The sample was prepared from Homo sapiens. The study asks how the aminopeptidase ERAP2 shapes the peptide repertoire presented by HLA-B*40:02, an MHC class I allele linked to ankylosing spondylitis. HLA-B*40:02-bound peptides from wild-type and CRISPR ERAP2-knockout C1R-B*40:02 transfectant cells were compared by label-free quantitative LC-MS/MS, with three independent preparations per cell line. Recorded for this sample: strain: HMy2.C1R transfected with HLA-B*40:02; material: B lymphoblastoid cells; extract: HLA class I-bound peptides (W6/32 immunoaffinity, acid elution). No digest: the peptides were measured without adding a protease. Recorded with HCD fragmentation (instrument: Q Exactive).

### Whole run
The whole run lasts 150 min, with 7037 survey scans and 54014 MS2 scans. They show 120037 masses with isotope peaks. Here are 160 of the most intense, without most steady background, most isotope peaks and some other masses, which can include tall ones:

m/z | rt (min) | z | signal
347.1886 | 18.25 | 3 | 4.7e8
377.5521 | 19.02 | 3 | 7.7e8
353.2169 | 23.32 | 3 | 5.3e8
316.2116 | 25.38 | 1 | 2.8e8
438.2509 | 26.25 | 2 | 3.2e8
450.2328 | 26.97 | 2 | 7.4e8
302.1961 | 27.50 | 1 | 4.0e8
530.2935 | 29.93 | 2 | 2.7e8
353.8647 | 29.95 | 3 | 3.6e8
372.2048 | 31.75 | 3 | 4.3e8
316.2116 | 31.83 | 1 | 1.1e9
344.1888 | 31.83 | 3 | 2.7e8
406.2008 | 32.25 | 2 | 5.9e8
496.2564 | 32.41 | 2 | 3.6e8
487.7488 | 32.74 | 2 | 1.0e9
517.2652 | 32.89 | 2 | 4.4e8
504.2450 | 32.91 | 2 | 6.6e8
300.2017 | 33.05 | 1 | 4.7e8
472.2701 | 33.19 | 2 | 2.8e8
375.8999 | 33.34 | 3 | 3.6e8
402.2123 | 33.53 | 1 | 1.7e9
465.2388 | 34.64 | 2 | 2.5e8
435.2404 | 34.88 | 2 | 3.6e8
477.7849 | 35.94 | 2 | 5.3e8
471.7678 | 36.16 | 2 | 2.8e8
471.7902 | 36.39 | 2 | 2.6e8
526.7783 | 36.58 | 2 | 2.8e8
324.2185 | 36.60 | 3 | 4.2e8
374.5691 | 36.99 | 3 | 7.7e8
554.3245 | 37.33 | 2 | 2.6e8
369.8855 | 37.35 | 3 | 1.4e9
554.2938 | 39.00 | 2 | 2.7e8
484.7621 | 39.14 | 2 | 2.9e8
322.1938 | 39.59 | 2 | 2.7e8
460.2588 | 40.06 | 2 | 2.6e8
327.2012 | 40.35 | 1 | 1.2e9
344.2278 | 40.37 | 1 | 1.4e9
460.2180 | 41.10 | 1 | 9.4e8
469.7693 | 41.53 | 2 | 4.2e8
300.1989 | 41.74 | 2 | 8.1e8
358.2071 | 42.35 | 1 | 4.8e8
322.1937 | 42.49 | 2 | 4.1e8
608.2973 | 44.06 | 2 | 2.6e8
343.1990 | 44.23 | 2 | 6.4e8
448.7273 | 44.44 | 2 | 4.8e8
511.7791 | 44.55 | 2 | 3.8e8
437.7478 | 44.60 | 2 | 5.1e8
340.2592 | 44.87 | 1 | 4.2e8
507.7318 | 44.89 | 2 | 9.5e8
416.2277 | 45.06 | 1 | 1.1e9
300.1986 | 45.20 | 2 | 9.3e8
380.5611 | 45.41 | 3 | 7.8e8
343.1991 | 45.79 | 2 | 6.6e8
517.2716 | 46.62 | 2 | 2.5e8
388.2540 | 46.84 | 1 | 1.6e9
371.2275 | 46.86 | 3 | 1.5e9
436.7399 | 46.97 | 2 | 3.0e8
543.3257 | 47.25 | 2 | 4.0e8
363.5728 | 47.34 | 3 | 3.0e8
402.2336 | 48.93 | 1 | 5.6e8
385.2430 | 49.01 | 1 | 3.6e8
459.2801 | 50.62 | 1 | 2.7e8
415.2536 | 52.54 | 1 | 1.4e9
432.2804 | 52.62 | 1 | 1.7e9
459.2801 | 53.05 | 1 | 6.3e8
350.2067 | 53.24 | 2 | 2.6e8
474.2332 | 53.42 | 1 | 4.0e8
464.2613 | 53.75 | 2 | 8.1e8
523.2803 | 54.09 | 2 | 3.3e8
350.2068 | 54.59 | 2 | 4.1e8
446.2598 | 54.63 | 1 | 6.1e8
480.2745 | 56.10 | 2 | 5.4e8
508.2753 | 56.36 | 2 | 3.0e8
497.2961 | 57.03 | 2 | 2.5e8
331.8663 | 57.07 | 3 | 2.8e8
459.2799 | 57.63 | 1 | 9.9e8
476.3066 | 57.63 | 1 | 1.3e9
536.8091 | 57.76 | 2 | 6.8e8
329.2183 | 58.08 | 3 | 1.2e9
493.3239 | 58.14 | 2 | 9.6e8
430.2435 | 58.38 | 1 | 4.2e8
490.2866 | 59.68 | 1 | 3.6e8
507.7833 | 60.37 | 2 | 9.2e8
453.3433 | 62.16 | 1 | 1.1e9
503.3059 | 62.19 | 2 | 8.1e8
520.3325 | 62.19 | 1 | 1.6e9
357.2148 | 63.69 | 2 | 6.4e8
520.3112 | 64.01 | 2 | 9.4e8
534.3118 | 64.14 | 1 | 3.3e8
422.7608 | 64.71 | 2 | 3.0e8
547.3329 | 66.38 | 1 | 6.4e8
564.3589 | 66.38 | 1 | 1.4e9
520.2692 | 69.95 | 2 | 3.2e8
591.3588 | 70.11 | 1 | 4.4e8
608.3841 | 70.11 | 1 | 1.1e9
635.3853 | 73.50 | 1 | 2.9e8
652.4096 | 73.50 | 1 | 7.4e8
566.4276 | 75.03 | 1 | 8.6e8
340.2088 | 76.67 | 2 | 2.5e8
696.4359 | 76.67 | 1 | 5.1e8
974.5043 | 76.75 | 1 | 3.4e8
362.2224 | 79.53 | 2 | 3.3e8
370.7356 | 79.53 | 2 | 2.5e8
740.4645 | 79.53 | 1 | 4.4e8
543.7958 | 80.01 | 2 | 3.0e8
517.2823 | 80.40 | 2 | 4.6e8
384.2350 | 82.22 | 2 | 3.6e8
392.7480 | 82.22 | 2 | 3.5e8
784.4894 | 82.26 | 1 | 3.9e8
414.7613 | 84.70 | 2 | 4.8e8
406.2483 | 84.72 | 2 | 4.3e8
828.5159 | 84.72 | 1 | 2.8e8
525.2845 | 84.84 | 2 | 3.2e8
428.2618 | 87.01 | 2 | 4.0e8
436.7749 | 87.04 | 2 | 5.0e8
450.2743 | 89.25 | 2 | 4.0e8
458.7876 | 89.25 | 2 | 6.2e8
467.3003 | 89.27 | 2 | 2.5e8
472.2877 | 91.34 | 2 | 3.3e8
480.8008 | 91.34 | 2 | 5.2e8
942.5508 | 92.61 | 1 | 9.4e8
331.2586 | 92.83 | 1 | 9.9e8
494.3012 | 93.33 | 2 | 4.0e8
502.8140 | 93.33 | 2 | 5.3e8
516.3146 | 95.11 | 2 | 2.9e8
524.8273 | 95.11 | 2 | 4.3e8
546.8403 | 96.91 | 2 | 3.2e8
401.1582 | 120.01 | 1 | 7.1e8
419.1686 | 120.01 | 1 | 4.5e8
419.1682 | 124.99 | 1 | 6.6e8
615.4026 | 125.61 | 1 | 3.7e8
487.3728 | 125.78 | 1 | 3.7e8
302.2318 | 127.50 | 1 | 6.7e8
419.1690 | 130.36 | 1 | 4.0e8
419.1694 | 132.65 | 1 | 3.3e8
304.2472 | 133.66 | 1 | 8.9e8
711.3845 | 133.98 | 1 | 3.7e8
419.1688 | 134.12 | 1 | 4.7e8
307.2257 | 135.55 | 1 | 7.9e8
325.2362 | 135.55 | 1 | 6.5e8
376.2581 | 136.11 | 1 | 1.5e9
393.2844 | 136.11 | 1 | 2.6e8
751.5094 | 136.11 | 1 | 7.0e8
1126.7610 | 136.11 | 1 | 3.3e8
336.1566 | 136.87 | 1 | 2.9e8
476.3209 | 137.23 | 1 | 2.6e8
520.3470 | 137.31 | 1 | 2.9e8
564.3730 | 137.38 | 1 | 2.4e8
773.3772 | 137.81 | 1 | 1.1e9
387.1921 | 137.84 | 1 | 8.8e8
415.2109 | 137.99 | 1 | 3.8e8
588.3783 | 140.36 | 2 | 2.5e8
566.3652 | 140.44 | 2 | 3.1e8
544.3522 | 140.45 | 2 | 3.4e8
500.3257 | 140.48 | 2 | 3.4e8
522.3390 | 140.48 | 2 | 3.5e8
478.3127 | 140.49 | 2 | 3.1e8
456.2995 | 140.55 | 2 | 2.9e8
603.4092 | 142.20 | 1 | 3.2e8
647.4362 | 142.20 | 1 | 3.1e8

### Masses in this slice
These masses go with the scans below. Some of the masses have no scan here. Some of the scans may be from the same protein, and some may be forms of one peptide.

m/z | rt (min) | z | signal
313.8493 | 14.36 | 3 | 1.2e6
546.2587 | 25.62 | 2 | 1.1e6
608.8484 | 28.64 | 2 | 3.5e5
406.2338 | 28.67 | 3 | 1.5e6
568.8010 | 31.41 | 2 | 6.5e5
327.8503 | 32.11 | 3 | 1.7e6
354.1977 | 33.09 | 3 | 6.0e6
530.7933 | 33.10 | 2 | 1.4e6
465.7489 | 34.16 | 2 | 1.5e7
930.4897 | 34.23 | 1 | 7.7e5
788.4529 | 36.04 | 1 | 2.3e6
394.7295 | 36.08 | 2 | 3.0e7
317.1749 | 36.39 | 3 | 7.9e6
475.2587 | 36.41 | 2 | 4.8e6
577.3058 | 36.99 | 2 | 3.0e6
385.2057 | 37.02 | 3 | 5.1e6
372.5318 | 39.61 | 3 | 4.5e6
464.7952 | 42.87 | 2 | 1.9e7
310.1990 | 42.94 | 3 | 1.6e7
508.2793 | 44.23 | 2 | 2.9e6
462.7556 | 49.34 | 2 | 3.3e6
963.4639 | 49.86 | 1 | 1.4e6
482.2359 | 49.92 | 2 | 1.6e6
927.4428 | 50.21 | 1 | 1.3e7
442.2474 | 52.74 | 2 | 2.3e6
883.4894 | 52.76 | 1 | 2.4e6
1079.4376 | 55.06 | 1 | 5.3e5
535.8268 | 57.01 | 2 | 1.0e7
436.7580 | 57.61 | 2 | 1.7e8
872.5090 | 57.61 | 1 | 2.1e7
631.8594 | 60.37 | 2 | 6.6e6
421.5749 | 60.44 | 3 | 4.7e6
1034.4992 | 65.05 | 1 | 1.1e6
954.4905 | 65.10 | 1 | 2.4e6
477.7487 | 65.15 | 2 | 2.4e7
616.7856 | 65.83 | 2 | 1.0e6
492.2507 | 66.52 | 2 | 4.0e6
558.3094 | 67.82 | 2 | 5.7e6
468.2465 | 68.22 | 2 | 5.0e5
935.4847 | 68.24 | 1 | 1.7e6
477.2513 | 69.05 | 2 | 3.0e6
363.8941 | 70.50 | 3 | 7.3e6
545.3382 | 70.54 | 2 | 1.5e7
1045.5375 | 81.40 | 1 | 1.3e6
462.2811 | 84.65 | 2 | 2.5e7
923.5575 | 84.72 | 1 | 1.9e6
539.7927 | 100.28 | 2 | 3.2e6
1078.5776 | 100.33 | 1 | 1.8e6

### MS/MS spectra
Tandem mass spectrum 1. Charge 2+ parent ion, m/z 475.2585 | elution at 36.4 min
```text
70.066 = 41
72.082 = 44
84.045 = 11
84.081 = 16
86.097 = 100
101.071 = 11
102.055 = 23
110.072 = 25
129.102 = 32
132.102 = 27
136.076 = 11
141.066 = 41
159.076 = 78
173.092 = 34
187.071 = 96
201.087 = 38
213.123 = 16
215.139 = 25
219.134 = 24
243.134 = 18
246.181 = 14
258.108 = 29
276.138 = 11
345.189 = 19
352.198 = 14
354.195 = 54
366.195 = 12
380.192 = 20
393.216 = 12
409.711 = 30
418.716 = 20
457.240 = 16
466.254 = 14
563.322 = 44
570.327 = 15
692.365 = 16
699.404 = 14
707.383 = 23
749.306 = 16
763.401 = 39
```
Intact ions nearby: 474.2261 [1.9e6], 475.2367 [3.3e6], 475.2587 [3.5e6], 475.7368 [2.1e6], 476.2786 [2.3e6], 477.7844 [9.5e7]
Fragment assignments:
84.045: imm E-H2O
86.097: imm L/I
102.055: imm E
110.072: imm H
132.102: y1+
215.139: a2+
219.134: y2+
243.134: b2+
345.189: y6-H2O++
352.198: a3+
354.195: y6++
366.195: b6++
380.192: b3+
409.711: b7++
418.716: y7++
457.240: y4+
466.254: p-H2O++
570.327: y5+
707.383: y6+
Best match: IEHITHSL
Estimated probability: 90%
Also possible: LEHITHSL (10%)
Likely co-fragmented peptide: GEAEGLM[Oxidation]KV (2+, m/z 475.24): b2+ 187.071, y2+ 246.181, b3+ 258.108, y3+ 393.216, y5+ 563.322, y6+ 692.365, y7+ 763.401

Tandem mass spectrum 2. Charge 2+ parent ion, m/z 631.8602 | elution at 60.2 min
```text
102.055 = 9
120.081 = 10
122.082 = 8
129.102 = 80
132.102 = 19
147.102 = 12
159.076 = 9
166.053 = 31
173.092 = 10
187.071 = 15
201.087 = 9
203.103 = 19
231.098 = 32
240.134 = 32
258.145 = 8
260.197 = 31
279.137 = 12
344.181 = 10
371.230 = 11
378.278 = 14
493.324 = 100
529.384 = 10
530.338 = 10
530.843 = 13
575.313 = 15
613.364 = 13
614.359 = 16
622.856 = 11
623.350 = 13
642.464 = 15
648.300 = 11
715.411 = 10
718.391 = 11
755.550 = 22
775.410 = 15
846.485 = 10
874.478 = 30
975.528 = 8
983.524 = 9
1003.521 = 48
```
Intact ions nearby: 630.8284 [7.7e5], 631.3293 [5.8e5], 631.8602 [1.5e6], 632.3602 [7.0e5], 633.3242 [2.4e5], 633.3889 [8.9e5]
Fragment assignments:
102.055: imm E
132.102: y1+
260.197: y2+
371.230: y3-H2O+
622.856: p-H2O++
623.350: p-NH3++
718.391: b6+
775.410: b7+
846.485: a8+
874.478: b8+
975.528: a9+
1003.521: b9+
Best match: RELYGVGVEKL
Estimated probability: 99%

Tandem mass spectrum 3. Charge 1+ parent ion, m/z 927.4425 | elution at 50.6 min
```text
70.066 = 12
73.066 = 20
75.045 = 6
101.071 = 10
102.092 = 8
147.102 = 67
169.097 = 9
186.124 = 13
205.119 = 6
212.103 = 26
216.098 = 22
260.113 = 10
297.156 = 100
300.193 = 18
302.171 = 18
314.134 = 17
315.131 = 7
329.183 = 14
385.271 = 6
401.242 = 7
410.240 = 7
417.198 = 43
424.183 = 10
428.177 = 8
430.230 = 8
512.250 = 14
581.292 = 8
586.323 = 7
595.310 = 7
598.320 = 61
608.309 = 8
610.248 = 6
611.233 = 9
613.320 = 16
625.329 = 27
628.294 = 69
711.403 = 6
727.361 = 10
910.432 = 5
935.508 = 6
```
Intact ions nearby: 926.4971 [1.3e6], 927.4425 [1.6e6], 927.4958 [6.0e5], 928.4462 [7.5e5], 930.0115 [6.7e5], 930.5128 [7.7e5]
Fragment assignments:
70.066: imm P
205.119: y2+
417.198: y4+
424.183: int(PNPD)
608.309: b6+
628.294: y6+
727.361: y7+
Best match: AEVPNPDSV
Estimated probability: 95%
Likely co-fragmented peptide: AENPDTPAL (1+, m/z 927.44): y3+ 300.193, b3+ 315.131, y4+ 401.242, y6+ 613.320

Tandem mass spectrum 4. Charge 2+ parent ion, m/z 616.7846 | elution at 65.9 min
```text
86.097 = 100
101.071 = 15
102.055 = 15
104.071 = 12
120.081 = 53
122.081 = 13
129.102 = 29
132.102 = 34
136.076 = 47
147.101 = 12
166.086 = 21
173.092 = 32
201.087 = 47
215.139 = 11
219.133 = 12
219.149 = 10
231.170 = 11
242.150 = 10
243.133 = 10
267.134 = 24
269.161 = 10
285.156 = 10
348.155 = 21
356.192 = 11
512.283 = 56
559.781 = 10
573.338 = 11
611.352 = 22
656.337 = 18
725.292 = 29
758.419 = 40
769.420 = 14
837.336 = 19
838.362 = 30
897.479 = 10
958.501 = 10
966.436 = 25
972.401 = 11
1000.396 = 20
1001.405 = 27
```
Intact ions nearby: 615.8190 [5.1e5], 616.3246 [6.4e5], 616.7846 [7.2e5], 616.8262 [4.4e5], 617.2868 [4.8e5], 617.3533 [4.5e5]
Fragment assignments:
86.097: imm L/I
101.071: imm Q
102.055: imm E
120.081: imm F
136.076: imm Y
166.086: y1+
267.134: y2+
725.292: b5+
966.436: b7+
Best match: REM[Oxidation]YELQTF
Estimated probability: 99%

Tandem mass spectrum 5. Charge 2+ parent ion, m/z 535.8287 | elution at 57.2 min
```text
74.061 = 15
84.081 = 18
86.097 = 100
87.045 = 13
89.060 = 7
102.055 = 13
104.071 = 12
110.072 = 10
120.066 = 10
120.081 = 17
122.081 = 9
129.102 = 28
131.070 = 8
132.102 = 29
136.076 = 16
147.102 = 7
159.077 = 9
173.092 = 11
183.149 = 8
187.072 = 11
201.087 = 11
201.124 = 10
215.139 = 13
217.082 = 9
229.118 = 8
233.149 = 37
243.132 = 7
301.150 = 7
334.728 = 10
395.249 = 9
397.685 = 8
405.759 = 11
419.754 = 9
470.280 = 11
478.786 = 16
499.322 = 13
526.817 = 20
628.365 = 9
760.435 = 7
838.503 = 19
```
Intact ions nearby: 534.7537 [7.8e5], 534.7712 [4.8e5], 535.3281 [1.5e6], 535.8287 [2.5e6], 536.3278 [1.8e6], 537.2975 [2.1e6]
Fragment assignments:
74.061: imm T
84.081: imm K-NH3
86.097: imm L/I
102.055: imm E
132.102: y1+
215.139: y2-H2O+
233.149: y2+
419.754: b7++
470.280: b8++
499.322: b4+
526.817: p-H2O++
628.365: b5+
838.503: b7+
Best match: KIKEEPLTI
Estimated probability: 50%
Also possible: KEKLEPITL (30%)

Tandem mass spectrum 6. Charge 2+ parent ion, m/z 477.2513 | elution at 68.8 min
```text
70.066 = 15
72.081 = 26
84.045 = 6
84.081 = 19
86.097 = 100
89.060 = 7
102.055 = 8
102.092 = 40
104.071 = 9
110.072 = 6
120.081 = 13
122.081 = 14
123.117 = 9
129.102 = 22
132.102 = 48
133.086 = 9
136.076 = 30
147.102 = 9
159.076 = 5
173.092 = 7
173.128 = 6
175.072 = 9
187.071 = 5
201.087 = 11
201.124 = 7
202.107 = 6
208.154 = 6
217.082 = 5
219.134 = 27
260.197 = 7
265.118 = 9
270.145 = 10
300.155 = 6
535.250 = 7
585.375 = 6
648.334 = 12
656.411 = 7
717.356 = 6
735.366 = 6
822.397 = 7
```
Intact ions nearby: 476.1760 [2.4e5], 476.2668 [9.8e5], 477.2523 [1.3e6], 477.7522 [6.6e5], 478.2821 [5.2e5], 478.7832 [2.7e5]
Fragment assignments:
84.081: imm K-NH3
86.097: imm L/I
120.081: imm F
132.102: y1+
175.072: int(SS)
201.124: y2-H2O+
219.134: y2+
535.250: b5+
648.334: b6+
717.356: b7-H2O+
735.366: b7+
822.397: b8+
Best match: KDFSGLSSL
Estimated probability: 90%
Also possible: KFKEDSSL (5%)

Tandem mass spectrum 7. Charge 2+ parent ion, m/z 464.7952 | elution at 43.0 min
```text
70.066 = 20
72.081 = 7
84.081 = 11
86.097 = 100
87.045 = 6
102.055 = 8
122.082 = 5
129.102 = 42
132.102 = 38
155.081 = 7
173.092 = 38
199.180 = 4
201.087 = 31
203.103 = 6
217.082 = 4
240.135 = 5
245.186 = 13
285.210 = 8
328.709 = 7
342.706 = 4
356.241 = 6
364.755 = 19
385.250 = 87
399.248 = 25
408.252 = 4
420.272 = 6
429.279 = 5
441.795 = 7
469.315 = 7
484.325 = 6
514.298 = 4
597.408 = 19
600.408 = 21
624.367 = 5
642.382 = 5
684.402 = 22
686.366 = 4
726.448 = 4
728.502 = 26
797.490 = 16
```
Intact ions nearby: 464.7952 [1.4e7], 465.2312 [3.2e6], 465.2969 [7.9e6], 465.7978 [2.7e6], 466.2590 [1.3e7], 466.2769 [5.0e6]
Fragment assignments:
84.081: imm K-NH3
86.097: imm L/I
102.055: imm E
132.102: y1+
173.092: a2+
201.087: b2+
245.186: y2+
342.706: b7++
356.241: y7-NH3++
364.755: y7++
399.248: b8++
420.272: y8-H2O++
429.279: y8++
514.298: b5+
600.408: y6+
684.402: b7+
728.502: y7+
797.490: b8+
Best match: AEKGKGLIL
Estimated probability: 99%

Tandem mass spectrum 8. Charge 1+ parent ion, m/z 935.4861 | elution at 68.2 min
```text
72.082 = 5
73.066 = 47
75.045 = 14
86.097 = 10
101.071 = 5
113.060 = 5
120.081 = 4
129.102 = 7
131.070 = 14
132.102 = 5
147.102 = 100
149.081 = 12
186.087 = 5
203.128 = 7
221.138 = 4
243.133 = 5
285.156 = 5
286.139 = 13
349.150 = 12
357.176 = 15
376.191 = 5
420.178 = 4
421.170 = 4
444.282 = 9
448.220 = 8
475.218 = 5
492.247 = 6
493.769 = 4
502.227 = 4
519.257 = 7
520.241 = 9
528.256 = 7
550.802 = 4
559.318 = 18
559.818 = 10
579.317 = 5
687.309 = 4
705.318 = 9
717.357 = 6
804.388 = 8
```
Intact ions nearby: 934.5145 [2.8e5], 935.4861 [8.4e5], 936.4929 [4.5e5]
Fragment assignments:
72.082: imm V
86.097: imm L/I
101.071: imm Q
132.102: y1+
285.156: int(GQV)
286.139: b3+
349.150: int(YGQ)
357.176: b4+
448.220: int(YGQV)
492.247: a5+
502.227: b5-H2O+
520.241: b5+
579.317: y5+
687.309: b7-H2O+
705.318: b7+
804.388: b8+
Best match: GEVAYGQVL
Estimated probability: 99%

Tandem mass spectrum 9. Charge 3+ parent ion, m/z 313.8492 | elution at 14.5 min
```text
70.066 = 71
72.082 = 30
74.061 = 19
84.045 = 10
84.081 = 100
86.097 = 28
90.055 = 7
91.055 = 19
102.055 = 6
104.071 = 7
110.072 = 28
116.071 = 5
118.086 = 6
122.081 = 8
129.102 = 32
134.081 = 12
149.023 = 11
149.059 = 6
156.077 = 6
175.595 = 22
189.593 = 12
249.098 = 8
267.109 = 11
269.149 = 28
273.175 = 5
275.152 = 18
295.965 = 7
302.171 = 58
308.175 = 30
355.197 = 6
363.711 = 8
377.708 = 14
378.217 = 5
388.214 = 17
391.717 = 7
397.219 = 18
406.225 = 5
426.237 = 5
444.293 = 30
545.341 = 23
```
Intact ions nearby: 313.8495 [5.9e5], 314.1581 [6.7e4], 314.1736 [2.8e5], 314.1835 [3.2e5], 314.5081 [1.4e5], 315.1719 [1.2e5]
Fragment assignments:
72.082: imm V
74.061: imm T
84.045: imm E-H2O
84.081: imm K-NH3
86.097: imm L/I
102.055: imm E
110.072: imm H
118.086: y1+
189.593: b3-NH3++
273.175: y5++
308.175: p-NH3+++
397.219: y7-H2O++
406.225: y7++
444.293: y4+
545.341: y5+
Best match: KEHTGRLV
Estimated probability: 99%

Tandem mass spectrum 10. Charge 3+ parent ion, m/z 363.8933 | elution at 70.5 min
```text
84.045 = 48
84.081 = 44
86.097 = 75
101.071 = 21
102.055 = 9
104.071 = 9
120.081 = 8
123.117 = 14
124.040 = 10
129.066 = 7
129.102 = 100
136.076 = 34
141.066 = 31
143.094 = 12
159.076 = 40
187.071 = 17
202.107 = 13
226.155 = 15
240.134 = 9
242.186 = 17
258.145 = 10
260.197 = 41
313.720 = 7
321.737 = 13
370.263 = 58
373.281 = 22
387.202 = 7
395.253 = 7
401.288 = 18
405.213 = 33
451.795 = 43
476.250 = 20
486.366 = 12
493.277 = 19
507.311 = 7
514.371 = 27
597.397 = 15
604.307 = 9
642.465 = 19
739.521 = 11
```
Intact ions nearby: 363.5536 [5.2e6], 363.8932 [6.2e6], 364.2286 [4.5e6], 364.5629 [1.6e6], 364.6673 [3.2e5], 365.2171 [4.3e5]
Fragment assignments:
84.045: imm E-H2O
84.081: imm K-NH3
86.097: imm L/I
101.071: imm Q
102.055: imm E
120.081: imm F
240.134: b2-H2O+
242.186: y2-H2O+
258.145: b2+
260.197: y2+
373.281: y3+
387.202: b3-H2O+
405.213: b3+
476.250: b4+
486.366: y4+
597.397: y5-NH3+
604.307: b5+
Best match: KEFAQIIKI
Estimated probability: 99%
Likely co-fragmented peptide: GEYPKLLRL (3+, m/z 363.55): b2+ 187.071, y3+ 401.288, y4+ 514.371, y5+ 642.465, y6+ 739.521

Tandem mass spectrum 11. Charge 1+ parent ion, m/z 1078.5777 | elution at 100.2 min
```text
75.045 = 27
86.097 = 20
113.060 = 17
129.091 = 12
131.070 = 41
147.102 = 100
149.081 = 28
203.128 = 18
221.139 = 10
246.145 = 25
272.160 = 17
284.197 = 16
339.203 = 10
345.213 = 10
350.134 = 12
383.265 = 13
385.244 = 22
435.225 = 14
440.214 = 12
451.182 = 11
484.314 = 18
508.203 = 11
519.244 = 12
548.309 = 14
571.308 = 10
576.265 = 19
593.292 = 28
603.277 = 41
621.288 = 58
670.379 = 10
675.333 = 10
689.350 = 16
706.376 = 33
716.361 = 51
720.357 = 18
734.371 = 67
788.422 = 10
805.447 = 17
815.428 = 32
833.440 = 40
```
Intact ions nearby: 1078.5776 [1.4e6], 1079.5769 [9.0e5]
Fragment assignments:
86.097: imm L/I
246.145: y2+
272.160: int(TGL)
284.197: int(GLL)
345.213: y3+
350.134: b3+
383.265: int(GLLV)
385.244: int(TGLL)
435.225: int(YTGL)
451.182: b4+
508.203: b5+
593.292: a6+
603.277: b6-H2O+
621.288: b6+
706.376: a7+
716.361: b7-H2O+
734.371: b7+
805.447: a8+
815.428: b8-H2O+
833.440: b8+
Best match: GEYTGLLVNL
Estimated probability: 99%

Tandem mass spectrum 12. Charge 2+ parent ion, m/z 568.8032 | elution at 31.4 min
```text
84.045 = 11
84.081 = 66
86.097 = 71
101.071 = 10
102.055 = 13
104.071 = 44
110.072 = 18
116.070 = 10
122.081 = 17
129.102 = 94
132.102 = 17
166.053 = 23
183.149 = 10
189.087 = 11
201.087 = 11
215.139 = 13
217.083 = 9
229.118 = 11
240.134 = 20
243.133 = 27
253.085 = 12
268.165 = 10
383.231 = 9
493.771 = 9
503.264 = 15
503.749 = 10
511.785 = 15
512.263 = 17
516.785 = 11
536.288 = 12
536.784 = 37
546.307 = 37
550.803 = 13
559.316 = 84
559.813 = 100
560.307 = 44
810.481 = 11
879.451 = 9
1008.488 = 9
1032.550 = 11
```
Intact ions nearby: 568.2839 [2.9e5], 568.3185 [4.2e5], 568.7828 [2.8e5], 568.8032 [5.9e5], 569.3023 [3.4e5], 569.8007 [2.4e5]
Fragment assignments:
84.045: imm E-H2O
84.081: imm K-NH3
86.097: imm L/I
102.055: imm E
240.134: b2-H2O+
879.451: y7+
1008.488: y8+
Best match: KEVEREISF
Estimated probability: 50%
Also possible: KEVEAVIPDH (20%); KEVYNKENL (10%)

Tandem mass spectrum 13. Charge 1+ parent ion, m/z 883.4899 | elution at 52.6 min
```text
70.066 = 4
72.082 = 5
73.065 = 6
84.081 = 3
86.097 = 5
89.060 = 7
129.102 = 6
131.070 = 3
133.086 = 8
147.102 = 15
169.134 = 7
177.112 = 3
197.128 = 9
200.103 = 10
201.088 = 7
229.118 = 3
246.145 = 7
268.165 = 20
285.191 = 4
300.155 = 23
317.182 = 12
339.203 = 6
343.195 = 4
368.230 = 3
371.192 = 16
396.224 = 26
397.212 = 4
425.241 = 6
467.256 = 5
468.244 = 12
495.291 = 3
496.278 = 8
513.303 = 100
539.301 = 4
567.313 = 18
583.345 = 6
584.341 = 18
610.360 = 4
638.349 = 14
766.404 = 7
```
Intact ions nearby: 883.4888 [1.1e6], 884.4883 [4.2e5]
Fragment assignments:
70.066: imm P
72.082: imm V
169.134: int(PV-CO)
197.128: int(PV)
200.103: int(AQ)
201.088: b2+
229.118: int(EV)
246.145: y2+
268.165: int(VAP)
300.155: b3+
317.182: y3+
339.203: int(APVA)
343.195: a4+
371.192: b4+
396.224: int(PVAQ)
468.244: b5+
496.278: y5-NH3+
513.303: y5+
567.313: b6+
584.341: y6+
610.360: a7+
638.349: b7+
766.404: b8+
Best match: AEVAPVAQV
Estimated probability: 99%

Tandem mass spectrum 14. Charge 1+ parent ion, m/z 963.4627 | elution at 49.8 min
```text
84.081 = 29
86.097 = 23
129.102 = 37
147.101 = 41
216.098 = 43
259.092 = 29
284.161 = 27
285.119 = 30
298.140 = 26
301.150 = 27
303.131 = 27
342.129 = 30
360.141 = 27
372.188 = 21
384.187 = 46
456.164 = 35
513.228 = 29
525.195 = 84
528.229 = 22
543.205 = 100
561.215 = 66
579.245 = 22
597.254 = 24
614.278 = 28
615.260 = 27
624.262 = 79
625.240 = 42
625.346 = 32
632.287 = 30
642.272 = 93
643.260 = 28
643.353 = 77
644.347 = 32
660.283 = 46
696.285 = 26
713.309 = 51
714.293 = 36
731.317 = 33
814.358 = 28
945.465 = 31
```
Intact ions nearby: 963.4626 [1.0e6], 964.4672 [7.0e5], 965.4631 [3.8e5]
Fragment assignments:
86.097: imm L/I
216.098: int(TN)
259.092: b2+
285.119: int(TNS-H2O)
301.150: int(NSV)
303.131: int(TNS)
360.141: b3+
372.188: int(NSVA)
543.205: b5-H2O+
561.215: b5+
632.287: a6+
642.272: b6-H2O+
643.260: b6-NH3+
660.283: b6+
713.309: b7-H2O+
714.293: b7-NH3+
731.317: b7+
814.358: b8-H2O+
Best match: EETNSVATL
Estimated probability: 99%

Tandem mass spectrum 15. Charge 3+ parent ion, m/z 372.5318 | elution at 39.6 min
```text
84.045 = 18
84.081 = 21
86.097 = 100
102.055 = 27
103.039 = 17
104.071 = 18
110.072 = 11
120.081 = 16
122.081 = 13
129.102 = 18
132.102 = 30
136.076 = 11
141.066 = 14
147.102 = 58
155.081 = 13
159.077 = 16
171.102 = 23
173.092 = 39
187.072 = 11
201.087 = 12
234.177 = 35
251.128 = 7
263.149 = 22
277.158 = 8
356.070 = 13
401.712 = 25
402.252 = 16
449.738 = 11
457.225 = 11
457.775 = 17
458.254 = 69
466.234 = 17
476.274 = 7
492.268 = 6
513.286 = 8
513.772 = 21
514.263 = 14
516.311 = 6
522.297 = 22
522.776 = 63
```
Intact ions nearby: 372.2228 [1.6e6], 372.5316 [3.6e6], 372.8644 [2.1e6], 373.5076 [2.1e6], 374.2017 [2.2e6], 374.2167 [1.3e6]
Fragment assignments:
84.045: imm E-H2O
86.097: imm L/I
102.055: imm E
132.102: y1+
173.092: a2+
201.087: b2+
449.738: y7-NH3++
458.254: y7++
513.772: y8-H2O++
514.263: y8-NH3++
516.311: y4+
522.776: y8++
Best match: AENRELRDL
Estimated probability: 98%

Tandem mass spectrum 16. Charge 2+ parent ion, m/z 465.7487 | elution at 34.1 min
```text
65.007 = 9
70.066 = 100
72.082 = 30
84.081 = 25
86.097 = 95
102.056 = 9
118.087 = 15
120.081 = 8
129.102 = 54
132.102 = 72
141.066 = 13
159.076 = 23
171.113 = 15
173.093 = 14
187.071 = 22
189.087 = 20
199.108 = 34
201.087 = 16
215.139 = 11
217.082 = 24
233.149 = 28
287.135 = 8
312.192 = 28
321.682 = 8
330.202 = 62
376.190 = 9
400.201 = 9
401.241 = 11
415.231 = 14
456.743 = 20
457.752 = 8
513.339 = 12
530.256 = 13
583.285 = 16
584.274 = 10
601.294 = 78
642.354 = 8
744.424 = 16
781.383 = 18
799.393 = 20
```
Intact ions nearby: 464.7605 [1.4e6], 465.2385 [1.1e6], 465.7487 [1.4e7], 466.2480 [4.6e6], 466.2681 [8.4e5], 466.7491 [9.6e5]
Fragment assignments:
70.066: imm P
84.081: imm K-NH3
86.097: imm L/I
102.056: imm E
132.102: y1+
159.076: a2+
171.113: int(PT-CO)
187.071: b2+
199.108: int(PT)
215.139: y2-H2O+
233.149: y2+
287.135: int(SQA)
312.192: y3-H2O+
330.202: y3+
400.201: b8++
401.241: y4+
415.231: int(KSQA)
456.743: p-H2O++
530.256: b5+
583.285: b6-H2O+
601.294: b6+
744.424: y7+
781.383: b8-H2O+
799.393: b8+
Best match: GEKSQAPTL
Estimated probability: 99%

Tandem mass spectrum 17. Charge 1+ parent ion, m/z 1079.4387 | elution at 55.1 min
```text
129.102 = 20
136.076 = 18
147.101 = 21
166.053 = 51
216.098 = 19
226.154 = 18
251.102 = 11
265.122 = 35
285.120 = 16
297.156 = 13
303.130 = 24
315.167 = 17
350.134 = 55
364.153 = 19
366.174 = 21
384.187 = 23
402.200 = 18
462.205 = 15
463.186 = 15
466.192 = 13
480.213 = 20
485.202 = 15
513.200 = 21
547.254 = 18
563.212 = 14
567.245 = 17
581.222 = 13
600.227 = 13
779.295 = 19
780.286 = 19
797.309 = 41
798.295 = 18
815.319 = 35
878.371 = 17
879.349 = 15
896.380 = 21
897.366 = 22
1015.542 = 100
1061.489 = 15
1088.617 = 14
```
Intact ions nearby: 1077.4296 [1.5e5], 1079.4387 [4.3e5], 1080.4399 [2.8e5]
Fragment assignments:
136.076: imm Y
166.053: y1+
216.098: int(NT)
251.102: int(YS)
265.122: y2+
285.120: int(SNT-H2O)
297.156: int(NTV-H2O)
303.130: int(SNT)
315.167: int(NTV)
350.134: b3+
366.174: y3+
402.200: int(SNTV)
462.205: y4-H2O+
463.186: y4-NH3+
466.192: int(YSNT)
480.213: y4+
485.202: a4+
513.200: b4+
567.245: y5+
600.227: b5+
797.309: b7-H2O+
798.295: b7-NH3+
815.319: b7+
896.380: b8-H2O+
897.366: b8-NH3+
Best match: SFDYSNTVM[Oxidation]
Estimated probability: 99%

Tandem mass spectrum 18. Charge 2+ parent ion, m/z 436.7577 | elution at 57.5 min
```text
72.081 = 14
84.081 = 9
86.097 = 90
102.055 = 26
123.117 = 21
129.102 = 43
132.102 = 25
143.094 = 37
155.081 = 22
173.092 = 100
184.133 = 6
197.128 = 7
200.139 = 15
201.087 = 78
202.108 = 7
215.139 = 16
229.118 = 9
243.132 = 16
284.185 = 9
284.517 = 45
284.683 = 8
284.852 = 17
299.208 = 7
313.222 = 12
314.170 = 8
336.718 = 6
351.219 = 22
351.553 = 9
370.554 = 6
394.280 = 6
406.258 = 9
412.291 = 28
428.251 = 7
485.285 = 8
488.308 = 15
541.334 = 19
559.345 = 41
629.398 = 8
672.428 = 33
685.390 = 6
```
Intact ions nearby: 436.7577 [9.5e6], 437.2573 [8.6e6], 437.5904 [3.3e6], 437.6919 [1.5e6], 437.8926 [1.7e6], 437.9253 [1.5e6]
Fragment assignments:
72.081: imm V
84.081: imm K-NH3
86.097: imm L/I
102.055: imm E
132.102: y1+
173.092: a2+
200.139: int(AK)
201.087: b2+
229.118: int(VE)
243.132: y2-H2O+
299.208: int(AKV)
313.222: int(IAK)
314.170: b3+
336.718: y6++
412.291: int(IAKV)
428.251: int(AKVE)
488.308: y4+
541.334: y5-H2O+
559.345: y5+
672.428: y6+
Best match: AEIAKVEL
Estimated probability: 99%

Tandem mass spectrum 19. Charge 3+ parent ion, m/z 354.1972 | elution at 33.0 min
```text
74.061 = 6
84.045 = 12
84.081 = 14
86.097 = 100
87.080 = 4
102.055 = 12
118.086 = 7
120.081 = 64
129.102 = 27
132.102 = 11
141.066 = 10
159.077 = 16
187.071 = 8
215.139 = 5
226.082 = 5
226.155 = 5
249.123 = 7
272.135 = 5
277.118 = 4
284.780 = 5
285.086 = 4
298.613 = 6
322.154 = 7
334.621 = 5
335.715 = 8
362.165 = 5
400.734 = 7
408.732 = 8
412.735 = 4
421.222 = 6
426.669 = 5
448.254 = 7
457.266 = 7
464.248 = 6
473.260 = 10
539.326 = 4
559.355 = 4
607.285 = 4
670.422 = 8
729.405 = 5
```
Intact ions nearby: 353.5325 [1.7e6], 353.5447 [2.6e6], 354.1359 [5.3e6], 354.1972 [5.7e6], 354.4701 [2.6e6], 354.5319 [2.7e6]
Fragment assignments:
84.045: imm E-H2O
84.081: imm K-NH3
86.097: imm L/I
102.055: imm E
120.081: imm F
132.102: y1+
226.155: int(PK)
249.123: a2+
277.118: b2+
335.715: y6++
448.254: y8-H2O++
539.326: int(PKQGK)
670.422: y6+
Best match: FENPKQGKL
Estimated probability: 95%

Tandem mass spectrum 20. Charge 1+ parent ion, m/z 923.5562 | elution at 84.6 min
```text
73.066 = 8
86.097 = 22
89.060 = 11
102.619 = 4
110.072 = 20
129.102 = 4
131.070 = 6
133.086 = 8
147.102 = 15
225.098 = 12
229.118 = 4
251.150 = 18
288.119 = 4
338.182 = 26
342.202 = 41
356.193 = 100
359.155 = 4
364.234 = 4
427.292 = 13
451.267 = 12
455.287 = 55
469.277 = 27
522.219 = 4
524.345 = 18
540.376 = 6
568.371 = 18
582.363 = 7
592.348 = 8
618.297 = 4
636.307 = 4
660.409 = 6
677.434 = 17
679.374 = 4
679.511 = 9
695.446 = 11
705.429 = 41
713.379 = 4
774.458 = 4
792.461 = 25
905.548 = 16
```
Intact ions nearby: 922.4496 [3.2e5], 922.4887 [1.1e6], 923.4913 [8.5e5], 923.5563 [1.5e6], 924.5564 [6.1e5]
Fragment assignments:
86.097: imm L/I
110.072: imm H
225.098: int(HS)
229.118: b2+
251.150: int(IH)
338.182: y3-H2O+
342.202: b3+
356.193: y3+
364.234: int(IIH)
427.292: a4+
451.267: y4-H2O+
455.287: b4+
469.277: y4+
540.376: a5+
568.371: b5+
582.363: y5+
677.434: y6-H2O+
695.446: y6+
705.429: b6+
774.458: b7-H2O+
792.461: b7+
905.548: p-H2O+
Best match: LDIIIHSL
Estimated probability: 99%

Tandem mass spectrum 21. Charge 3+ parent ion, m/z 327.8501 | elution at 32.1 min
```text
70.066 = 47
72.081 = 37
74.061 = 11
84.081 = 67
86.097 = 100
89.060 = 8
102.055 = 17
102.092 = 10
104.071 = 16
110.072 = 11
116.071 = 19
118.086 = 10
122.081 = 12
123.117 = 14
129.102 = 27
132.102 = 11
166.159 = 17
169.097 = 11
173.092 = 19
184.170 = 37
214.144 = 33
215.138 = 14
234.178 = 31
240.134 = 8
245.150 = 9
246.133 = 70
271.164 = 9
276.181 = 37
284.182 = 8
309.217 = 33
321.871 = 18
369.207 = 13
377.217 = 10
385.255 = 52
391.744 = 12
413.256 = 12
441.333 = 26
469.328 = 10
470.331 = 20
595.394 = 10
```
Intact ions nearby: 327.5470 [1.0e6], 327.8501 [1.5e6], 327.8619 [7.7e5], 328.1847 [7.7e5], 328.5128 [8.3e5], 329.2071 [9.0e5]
Fragment assignments:
84.081: imm K-NH3
86.097: imm L/I
102.055: imm E
110.072: imm H
173.092: a2+
Best match: AELEKAHLA
Estimated probability: 50%

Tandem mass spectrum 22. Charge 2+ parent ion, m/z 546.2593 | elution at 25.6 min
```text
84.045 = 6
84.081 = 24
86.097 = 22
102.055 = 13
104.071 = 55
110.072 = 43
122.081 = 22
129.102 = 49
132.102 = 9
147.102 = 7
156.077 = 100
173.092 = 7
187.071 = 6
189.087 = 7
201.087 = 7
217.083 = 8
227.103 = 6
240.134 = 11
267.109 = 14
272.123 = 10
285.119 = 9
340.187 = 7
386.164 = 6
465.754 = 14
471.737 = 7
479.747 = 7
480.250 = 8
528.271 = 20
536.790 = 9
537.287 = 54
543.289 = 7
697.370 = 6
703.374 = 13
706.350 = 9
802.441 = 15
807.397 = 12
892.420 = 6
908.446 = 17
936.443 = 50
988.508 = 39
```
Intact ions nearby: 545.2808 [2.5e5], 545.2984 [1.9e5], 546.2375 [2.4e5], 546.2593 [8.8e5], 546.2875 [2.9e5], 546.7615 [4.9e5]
Fragment assignments:
84.045: imm E-H2O
102.055: imm E
110.072: imm H
156.077: y1+
267.109: y2-H2O+
285.119: y2+
386.164: y3+
543.289: b5+
706.350: b6+
807.397: b7+
908.446: a8+
936.443: b8+
Best match: RDAVTYTEH
Estimated probability: 99%

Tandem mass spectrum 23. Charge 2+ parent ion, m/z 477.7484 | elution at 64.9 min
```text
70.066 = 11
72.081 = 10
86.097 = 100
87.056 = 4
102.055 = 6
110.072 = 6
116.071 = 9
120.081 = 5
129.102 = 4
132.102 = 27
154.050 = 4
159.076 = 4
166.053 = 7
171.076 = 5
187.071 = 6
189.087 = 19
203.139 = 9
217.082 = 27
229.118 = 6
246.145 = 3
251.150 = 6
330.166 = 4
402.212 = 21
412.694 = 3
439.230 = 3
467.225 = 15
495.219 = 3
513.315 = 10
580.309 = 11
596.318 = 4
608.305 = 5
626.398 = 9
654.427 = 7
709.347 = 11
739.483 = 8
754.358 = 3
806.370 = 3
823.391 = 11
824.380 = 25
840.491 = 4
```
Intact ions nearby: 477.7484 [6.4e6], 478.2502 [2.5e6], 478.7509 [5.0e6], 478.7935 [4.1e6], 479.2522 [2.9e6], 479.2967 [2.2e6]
Fragment assignments:
86.097: imm L/I
87.056: imm N
102.055: imm E
110.072: imm H
132.102: y1+
189.087: a2+
217.082: b2+
229.118: y2-NH3+
246.145: y2+
251.150: int(LH)
330.166: b3+
439.230: a4+
467.225: b4+
580.309: b5+
608.305: y5-NH3+
709.347: b6+
806.370: b7-NH3+
823.391: b7+
Best match: SELHIENL
Estimated probability: 99%

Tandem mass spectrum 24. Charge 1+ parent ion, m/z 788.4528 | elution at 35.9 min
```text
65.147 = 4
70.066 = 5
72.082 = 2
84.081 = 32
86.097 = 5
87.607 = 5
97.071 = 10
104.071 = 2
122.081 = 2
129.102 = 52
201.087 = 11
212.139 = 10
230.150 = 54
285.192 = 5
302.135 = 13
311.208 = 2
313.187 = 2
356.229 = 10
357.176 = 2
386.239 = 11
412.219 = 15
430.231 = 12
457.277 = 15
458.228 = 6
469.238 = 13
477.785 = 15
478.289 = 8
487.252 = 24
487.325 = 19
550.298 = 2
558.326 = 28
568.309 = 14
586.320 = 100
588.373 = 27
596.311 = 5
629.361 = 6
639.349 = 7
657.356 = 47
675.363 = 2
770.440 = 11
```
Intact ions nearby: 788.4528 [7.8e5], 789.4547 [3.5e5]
Fragment assignments:
72.082: imm V
84.081: imm K-NH3
86.097: imm L/I
201.087: b2+
212.139: int(TK-H2O)
230.150: int(TK)
285.192: int(KGV)
302.135: b3+
356.229: int(KGVA)
386.239: int(TKGV)
412.219: b4-H2O+
430.231: b4+
469.238: b5-H2O+
487.252: b5+
487.325: y5+
558.326: a6+
568.309: b6-H2O+
586.320: b6+
588.373: y6+
629.361: a7+
639.349: b7-H2O+
657.356: b7+
770.440: p-H2O+
Best match: AETKGVAL
Estimated probability: 99%

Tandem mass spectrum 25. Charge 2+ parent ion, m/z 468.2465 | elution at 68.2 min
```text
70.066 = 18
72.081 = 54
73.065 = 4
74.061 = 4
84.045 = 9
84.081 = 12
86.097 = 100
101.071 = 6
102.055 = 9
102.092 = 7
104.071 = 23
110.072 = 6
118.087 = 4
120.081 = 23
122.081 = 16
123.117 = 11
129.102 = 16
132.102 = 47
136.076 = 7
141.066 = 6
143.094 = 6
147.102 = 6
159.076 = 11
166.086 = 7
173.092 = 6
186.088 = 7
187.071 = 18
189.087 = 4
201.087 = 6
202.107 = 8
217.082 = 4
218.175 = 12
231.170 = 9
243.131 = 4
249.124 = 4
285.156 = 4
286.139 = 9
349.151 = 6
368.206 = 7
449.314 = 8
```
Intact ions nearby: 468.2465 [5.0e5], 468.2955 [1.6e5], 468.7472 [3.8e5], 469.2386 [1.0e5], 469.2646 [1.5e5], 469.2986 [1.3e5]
Fragment assignments:
72.081: imm V
84.045: imm E-H2O
86.097: imm L/I
101.071: imm Q
102.055: imm E
132.102: y1+
136.076: imm Y
159.076: a2+
186.088: int(GQ)
187.071: b2+
231.170: y2+
285.156: int(GQV)
286.139: b3+
349.151: int(YGQ)
Best match: GEVAYGQVL
Estimated probability: 90%

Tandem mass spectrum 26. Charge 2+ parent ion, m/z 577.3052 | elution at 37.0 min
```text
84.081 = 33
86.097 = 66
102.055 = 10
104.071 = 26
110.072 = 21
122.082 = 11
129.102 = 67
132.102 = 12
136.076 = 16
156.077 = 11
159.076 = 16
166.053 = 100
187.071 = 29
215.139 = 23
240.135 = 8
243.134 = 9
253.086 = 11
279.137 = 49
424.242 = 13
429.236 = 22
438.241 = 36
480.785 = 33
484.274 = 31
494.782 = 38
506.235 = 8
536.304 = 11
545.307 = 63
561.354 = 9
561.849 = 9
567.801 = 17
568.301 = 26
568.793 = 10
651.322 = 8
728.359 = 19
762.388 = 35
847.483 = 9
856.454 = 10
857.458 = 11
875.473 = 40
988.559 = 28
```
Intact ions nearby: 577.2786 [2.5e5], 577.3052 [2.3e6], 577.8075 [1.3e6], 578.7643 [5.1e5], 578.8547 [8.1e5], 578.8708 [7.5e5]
Fragment assignments:
84.081: imm K-NH3
86.097: imm L/I
102.055: imm E
136.076: imm Y
159.076: a2+
166.053: y1+
187.071: b2+
215.139: y2-CH4SO+
279.137: y2+
429.236: b7-H2O++
438.241: b7++
484.274: y7++
494.782: b8++
506.235: b4+
545.307: p-CH4SO++
568.301: p-H2O++
568.793: p-NH3++
762.388: b6+
847.483: a7+
857.458: b7-H2O+
875.473: b7+
988.559: b8+
Best match: GEYRQKLLM[Oxidation]
Estimated probability: 99%

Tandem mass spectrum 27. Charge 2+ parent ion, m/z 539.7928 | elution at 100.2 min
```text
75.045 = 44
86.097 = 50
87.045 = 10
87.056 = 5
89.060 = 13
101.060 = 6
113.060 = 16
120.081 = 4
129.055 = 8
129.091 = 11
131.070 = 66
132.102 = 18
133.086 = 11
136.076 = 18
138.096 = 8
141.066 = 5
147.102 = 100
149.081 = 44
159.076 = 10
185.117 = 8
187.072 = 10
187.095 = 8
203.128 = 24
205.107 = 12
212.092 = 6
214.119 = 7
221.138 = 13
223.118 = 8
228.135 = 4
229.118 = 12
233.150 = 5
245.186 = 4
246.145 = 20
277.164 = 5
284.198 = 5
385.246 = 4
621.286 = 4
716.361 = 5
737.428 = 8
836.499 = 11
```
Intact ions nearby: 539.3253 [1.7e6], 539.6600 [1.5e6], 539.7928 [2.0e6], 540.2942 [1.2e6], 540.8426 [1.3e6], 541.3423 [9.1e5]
Fragment assignments:
86.097: imm L/I
87.056: imm N
132.102: y1+
136.076: imm Y
159.076: a2+
187.072: b2+
228.135: y2-H2O+
229.118: y2-NH3+
246.145: y2+
284.198: int(GLL)
385.246: int(TGLL)
621.286: b6+
716.361: b7-H2O+
Best match: GEYTGLLVNL
Estimated probability: 90%

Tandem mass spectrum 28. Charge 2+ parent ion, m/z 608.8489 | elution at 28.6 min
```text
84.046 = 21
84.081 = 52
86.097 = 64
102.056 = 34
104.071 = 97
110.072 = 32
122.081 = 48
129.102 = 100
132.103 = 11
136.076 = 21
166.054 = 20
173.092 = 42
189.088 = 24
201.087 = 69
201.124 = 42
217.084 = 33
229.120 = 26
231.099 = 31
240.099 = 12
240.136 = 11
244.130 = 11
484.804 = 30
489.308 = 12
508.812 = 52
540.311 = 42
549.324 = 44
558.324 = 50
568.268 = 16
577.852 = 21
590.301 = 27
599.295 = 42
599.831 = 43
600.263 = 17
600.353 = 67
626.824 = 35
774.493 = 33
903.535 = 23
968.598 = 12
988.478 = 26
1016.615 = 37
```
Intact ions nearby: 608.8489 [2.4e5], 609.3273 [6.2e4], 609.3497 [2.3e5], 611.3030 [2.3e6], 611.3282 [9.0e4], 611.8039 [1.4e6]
Fragment assignments:
84.046: imm E-H2O
84.081: imm K-NH3
86.097: imm L/I
102.056: y1-H2O+
173.092: a2+
201.087: b2+
231.099: y2-H2O+
484.804: b8++
508.812: y8++
540.311: b9-H2O++
549.324: b9++
774.493: y6+
903.535: y7+
968.598: b8+
1016.615: y8+
Best match: AELEKRLKET
Estimated probability: 99%

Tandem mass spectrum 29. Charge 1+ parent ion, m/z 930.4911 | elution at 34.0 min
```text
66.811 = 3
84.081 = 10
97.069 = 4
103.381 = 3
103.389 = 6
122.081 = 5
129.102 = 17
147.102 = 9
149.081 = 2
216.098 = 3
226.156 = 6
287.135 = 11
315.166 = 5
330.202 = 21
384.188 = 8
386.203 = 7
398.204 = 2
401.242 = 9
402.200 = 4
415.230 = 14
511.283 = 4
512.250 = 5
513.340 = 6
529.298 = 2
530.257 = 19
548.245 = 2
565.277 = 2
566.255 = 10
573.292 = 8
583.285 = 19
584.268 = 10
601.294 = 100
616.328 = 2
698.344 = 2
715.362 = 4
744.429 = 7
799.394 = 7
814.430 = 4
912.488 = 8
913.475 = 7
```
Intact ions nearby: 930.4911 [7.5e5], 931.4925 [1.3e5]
The same neutral mass as scan 16, at another charge and at about the same time. Recurring here: that scan's b5+, b6+, b8+, y3+, y4+ and y7+.
Fragment assignments:
84.081: imm K-NH3
216.098: int(SQ)
287.135: int(SQA)
315.166: b3+
330.202: y3+
384.188: b4-H2O+
398.204: int(QAPT)
401.242: y4+
402.200: b4+
415.230: int(KSQA)
511.283: y5-H2O+
512.250: b5-H2O+
529.298: y5+
530.257: b5+
583.285: b6-H2O+
584.268: b6-NH3+
601.294: b6+
616.328: y6+
698.344: b7+
744.429: y7+
799.394: b8+
912.488: p-H2O+
Best match: GEKSQAPTL
Estimated probability: 99%

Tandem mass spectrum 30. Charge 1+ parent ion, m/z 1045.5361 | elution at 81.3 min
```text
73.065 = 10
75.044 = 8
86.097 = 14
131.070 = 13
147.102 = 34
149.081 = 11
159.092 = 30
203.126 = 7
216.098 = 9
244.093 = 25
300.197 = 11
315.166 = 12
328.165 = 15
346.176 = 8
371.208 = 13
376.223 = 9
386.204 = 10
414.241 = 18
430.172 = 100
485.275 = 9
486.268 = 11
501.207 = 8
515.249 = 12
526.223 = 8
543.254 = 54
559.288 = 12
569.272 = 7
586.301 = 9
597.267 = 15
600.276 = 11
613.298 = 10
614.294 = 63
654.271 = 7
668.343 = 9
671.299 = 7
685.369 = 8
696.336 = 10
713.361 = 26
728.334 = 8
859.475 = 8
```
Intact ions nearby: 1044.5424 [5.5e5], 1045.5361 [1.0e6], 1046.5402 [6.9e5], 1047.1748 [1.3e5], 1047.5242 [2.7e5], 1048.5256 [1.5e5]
Fragment assignments:
86.097: imm L/I
159.092: imm W
216.098: a2+
244.093: b2+
315.166: y3-H2O+
371.208: int(WIA)
386.204: int(AVNT)
430.172: b3+
485.275: y5-H2O+
543.254: b4+
586.301: a5+
597.267: b5-NH3+
614.294: b5+
685.369: a6+
696.336: b6-NH3+
713.361: b6+
Best match: NEWIAVNTV
Estimated probability: 99%

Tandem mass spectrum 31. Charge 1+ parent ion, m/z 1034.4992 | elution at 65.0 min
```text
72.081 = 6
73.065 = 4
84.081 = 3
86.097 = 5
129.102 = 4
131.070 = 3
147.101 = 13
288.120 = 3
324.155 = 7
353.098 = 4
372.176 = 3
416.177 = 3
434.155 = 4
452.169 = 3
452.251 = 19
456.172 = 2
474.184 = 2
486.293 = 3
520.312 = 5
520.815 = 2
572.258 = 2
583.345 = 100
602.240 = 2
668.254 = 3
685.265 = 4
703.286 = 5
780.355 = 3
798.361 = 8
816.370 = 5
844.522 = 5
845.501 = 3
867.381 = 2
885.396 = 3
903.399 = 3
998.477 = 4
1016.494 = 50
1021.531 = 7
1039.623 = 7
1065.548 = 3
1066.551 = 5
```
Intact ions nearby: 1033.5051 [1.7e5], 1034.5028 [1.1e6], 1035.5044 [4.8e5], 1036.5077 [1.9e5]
Fragment assignments:
86.097: imm L/I
288.120: b3+
416.177: int(TADQ)
456.172: b5-H2O+
474.184: b5+
602.240: b6+
703.286: b7+
798.361: b8-H2O+
816.370: b8+
885.396: b9-H2O+
903.399: b9+
1016.494: p-H2O+
Best match: GETADQTLSL
Estimated probability: 99%

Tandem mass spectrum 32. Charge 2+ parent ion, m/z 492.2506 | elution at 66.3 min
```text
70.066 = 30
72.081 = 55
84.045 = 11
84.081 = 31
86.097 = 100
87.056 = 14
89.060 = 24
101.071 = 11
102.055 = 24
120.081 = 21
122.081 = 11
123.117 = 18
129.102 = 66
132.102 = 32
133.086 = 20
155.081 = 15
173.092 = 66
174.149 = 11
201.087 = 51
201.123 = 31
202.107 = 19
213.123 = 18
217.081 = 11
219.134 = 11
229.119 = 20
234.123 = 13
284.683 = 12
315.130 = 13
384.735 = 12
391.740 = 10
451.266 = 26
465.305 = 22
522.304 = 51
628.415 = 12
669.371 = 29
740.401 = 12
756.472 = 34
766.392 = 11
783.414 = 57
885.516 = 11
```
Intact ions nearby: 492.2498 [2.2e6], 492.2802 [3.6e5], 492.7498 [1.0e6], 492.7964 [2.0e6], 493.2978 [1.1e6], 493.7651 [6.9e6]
Fragment assignments:
84.045: imm E-H2O
86.097: imm L/I
87.056: imm N
102.055: imm E
120.081: imm F
132.102: y1+
173.092: a2+
201.087: b2+
315.130: b3+
451.266: y3+
522.304: y4+
669.371: y5+
766.392: y6-NH3+
783.414: y6+
Best match: AENFAYRL
Estimated probability: 99%

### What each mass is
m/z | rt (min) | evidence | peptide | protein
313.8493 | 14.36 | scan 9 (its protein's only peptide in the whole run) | KEHTGRLV | SMAP (rests on one peptide)
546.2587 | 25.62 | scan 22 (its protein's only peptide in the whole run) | RDAVTYTEH | H4C1 (rests on one peptide)
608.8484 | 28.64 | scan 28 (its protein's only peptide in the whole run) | AELEKRLKET | PARN (rests on one peptide)
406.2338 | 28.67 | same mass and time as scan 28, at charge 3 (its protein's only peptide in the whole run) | AELEKRLKET | PARN (rests on one peptide)
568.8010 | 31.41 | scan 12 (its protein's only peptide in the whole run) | KEVEREISF (uncertain) | DPY19L3, if the peptide is right (rests on one peptide)
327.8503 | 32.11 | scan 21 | AELEKAHLA (uncertain) | VPS39, if the peptide is right
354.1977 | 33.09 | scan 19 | FENPKQGKL | ADAR
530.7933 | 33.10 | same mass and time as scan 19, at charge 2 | FENPKQGKL | ADAR
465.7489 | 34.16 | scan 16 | GEKSQAPTL | TRIM4
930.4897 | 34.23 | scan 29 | GEKSQAPTL | TRIM4
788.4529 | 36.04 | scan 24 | AETKGVAL | ASL
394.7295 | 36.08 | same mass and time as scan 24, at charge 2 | AETKGVAL | ASL
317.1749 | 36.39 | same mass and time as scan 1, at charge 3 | IEHITHSL | QARS1 (or a close relative)
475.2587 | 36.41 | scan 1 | IEHITHSL | QARS1 (or a close relative)
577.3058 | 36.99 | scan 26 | GEYRQKLLM[Oxidation] | VPS39
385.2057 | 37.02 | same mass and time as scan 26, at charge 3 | GEYRQKLLM[Oxidation] | VPS39
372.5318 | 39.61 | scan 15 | AENRELRDL | CCDC85B
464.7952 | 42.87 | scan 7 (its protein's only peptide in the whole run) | AEKGKGLIL | GUCY1B1 (rests on one peptide)
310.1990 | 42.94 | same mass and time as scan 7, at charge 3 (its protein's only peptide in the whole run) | AEKGKGLIL | GUCY1B1 (rests on one peptide)
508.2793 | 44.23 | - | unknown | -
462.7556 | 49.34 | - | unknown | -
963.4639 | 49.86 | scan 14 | EETNSVATL | TASL
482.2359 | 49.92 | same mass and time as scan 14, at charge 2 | EETNSVATL | TASL
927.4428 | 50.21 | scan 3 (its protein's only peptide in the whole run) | AEVPNPDSV | KDM4C (rests on one peptide)
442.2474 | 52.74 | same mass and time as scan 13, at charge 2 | AEVAPVAQV | NCAPD3
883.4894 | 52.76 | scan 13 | AEVAPVAQV | NCAPD3
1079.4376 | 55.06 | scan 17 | SFDYSNTVM[Oxidation] | TLR10
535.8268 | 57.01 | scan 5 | KIKEEPLTI (only a guess) | -
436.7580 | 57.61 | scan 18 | AEIAKVEL | NONO
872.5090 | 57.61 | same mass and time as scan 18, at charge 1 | AEIAKVEL | NONO
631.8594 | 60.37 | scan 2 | RELYGVGVEKL | RFC3
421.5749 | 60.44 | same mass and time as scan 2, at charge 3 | RELYGVGVEKL | RFC3
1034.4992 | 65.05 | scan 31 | GETADQTLSL | QARS1
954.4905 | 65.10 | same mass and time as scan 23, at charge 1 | SELHIENL | BSG
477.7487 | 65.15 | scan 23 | SELHIENL | BSG
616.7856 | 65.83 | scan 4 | REM[Oxidation]YELQTF | TLR10
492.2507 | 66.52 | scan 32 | AENFAYRL | SIAH2 (or a close relative)
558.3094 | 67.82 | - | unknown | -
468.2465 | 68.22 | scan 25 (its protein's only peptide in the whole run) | GEVAYGQVL | YIPF4 (rests on one peptide)
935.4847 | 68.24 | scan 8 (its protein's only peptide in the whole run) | GEVAYGQVL | YIPF4 (rests on one peptide)
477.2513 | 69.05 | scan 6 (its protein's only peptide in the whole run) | KDFSGLSSL | CDCA2 (rests on one peptide)
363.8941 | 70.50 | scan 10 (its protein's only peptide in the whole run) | KEFAQIIKI | FH (rests on one peptide)
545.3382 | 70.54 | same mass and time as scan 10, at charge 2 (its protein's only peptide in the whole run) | KEFAQIIKI | FH (rests on one peptide)
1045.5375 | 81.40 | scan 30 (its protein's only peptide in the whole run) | NEWIAVNTV | MOB1A (rests on one peptide)
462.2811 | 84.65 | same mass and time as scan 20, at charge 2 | LDIIIHSL | XRCC5
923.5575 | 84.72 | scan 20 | LDIIIHSL | XRCC5
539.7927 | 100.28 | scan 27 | GEYTGLLVNL | SLC35E2B
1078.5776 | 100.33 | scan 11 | GEYTGLLVNL | SLC35E2B

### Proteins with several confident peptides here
- Scans 1 and 31: 2 peptides of Glutamine--tRNA ligase (QARS1, P47897). These scans cover residues 211-220 and 448-455 of its 775 residues. 1 of the peptides could also come from a close relative.
- Scans 4 and 17: 2 peptides of Toll-like receptor 10 (TLR10, Q9BXR5). These scans cover residues 291-299 and 783-791 of its 811 residues.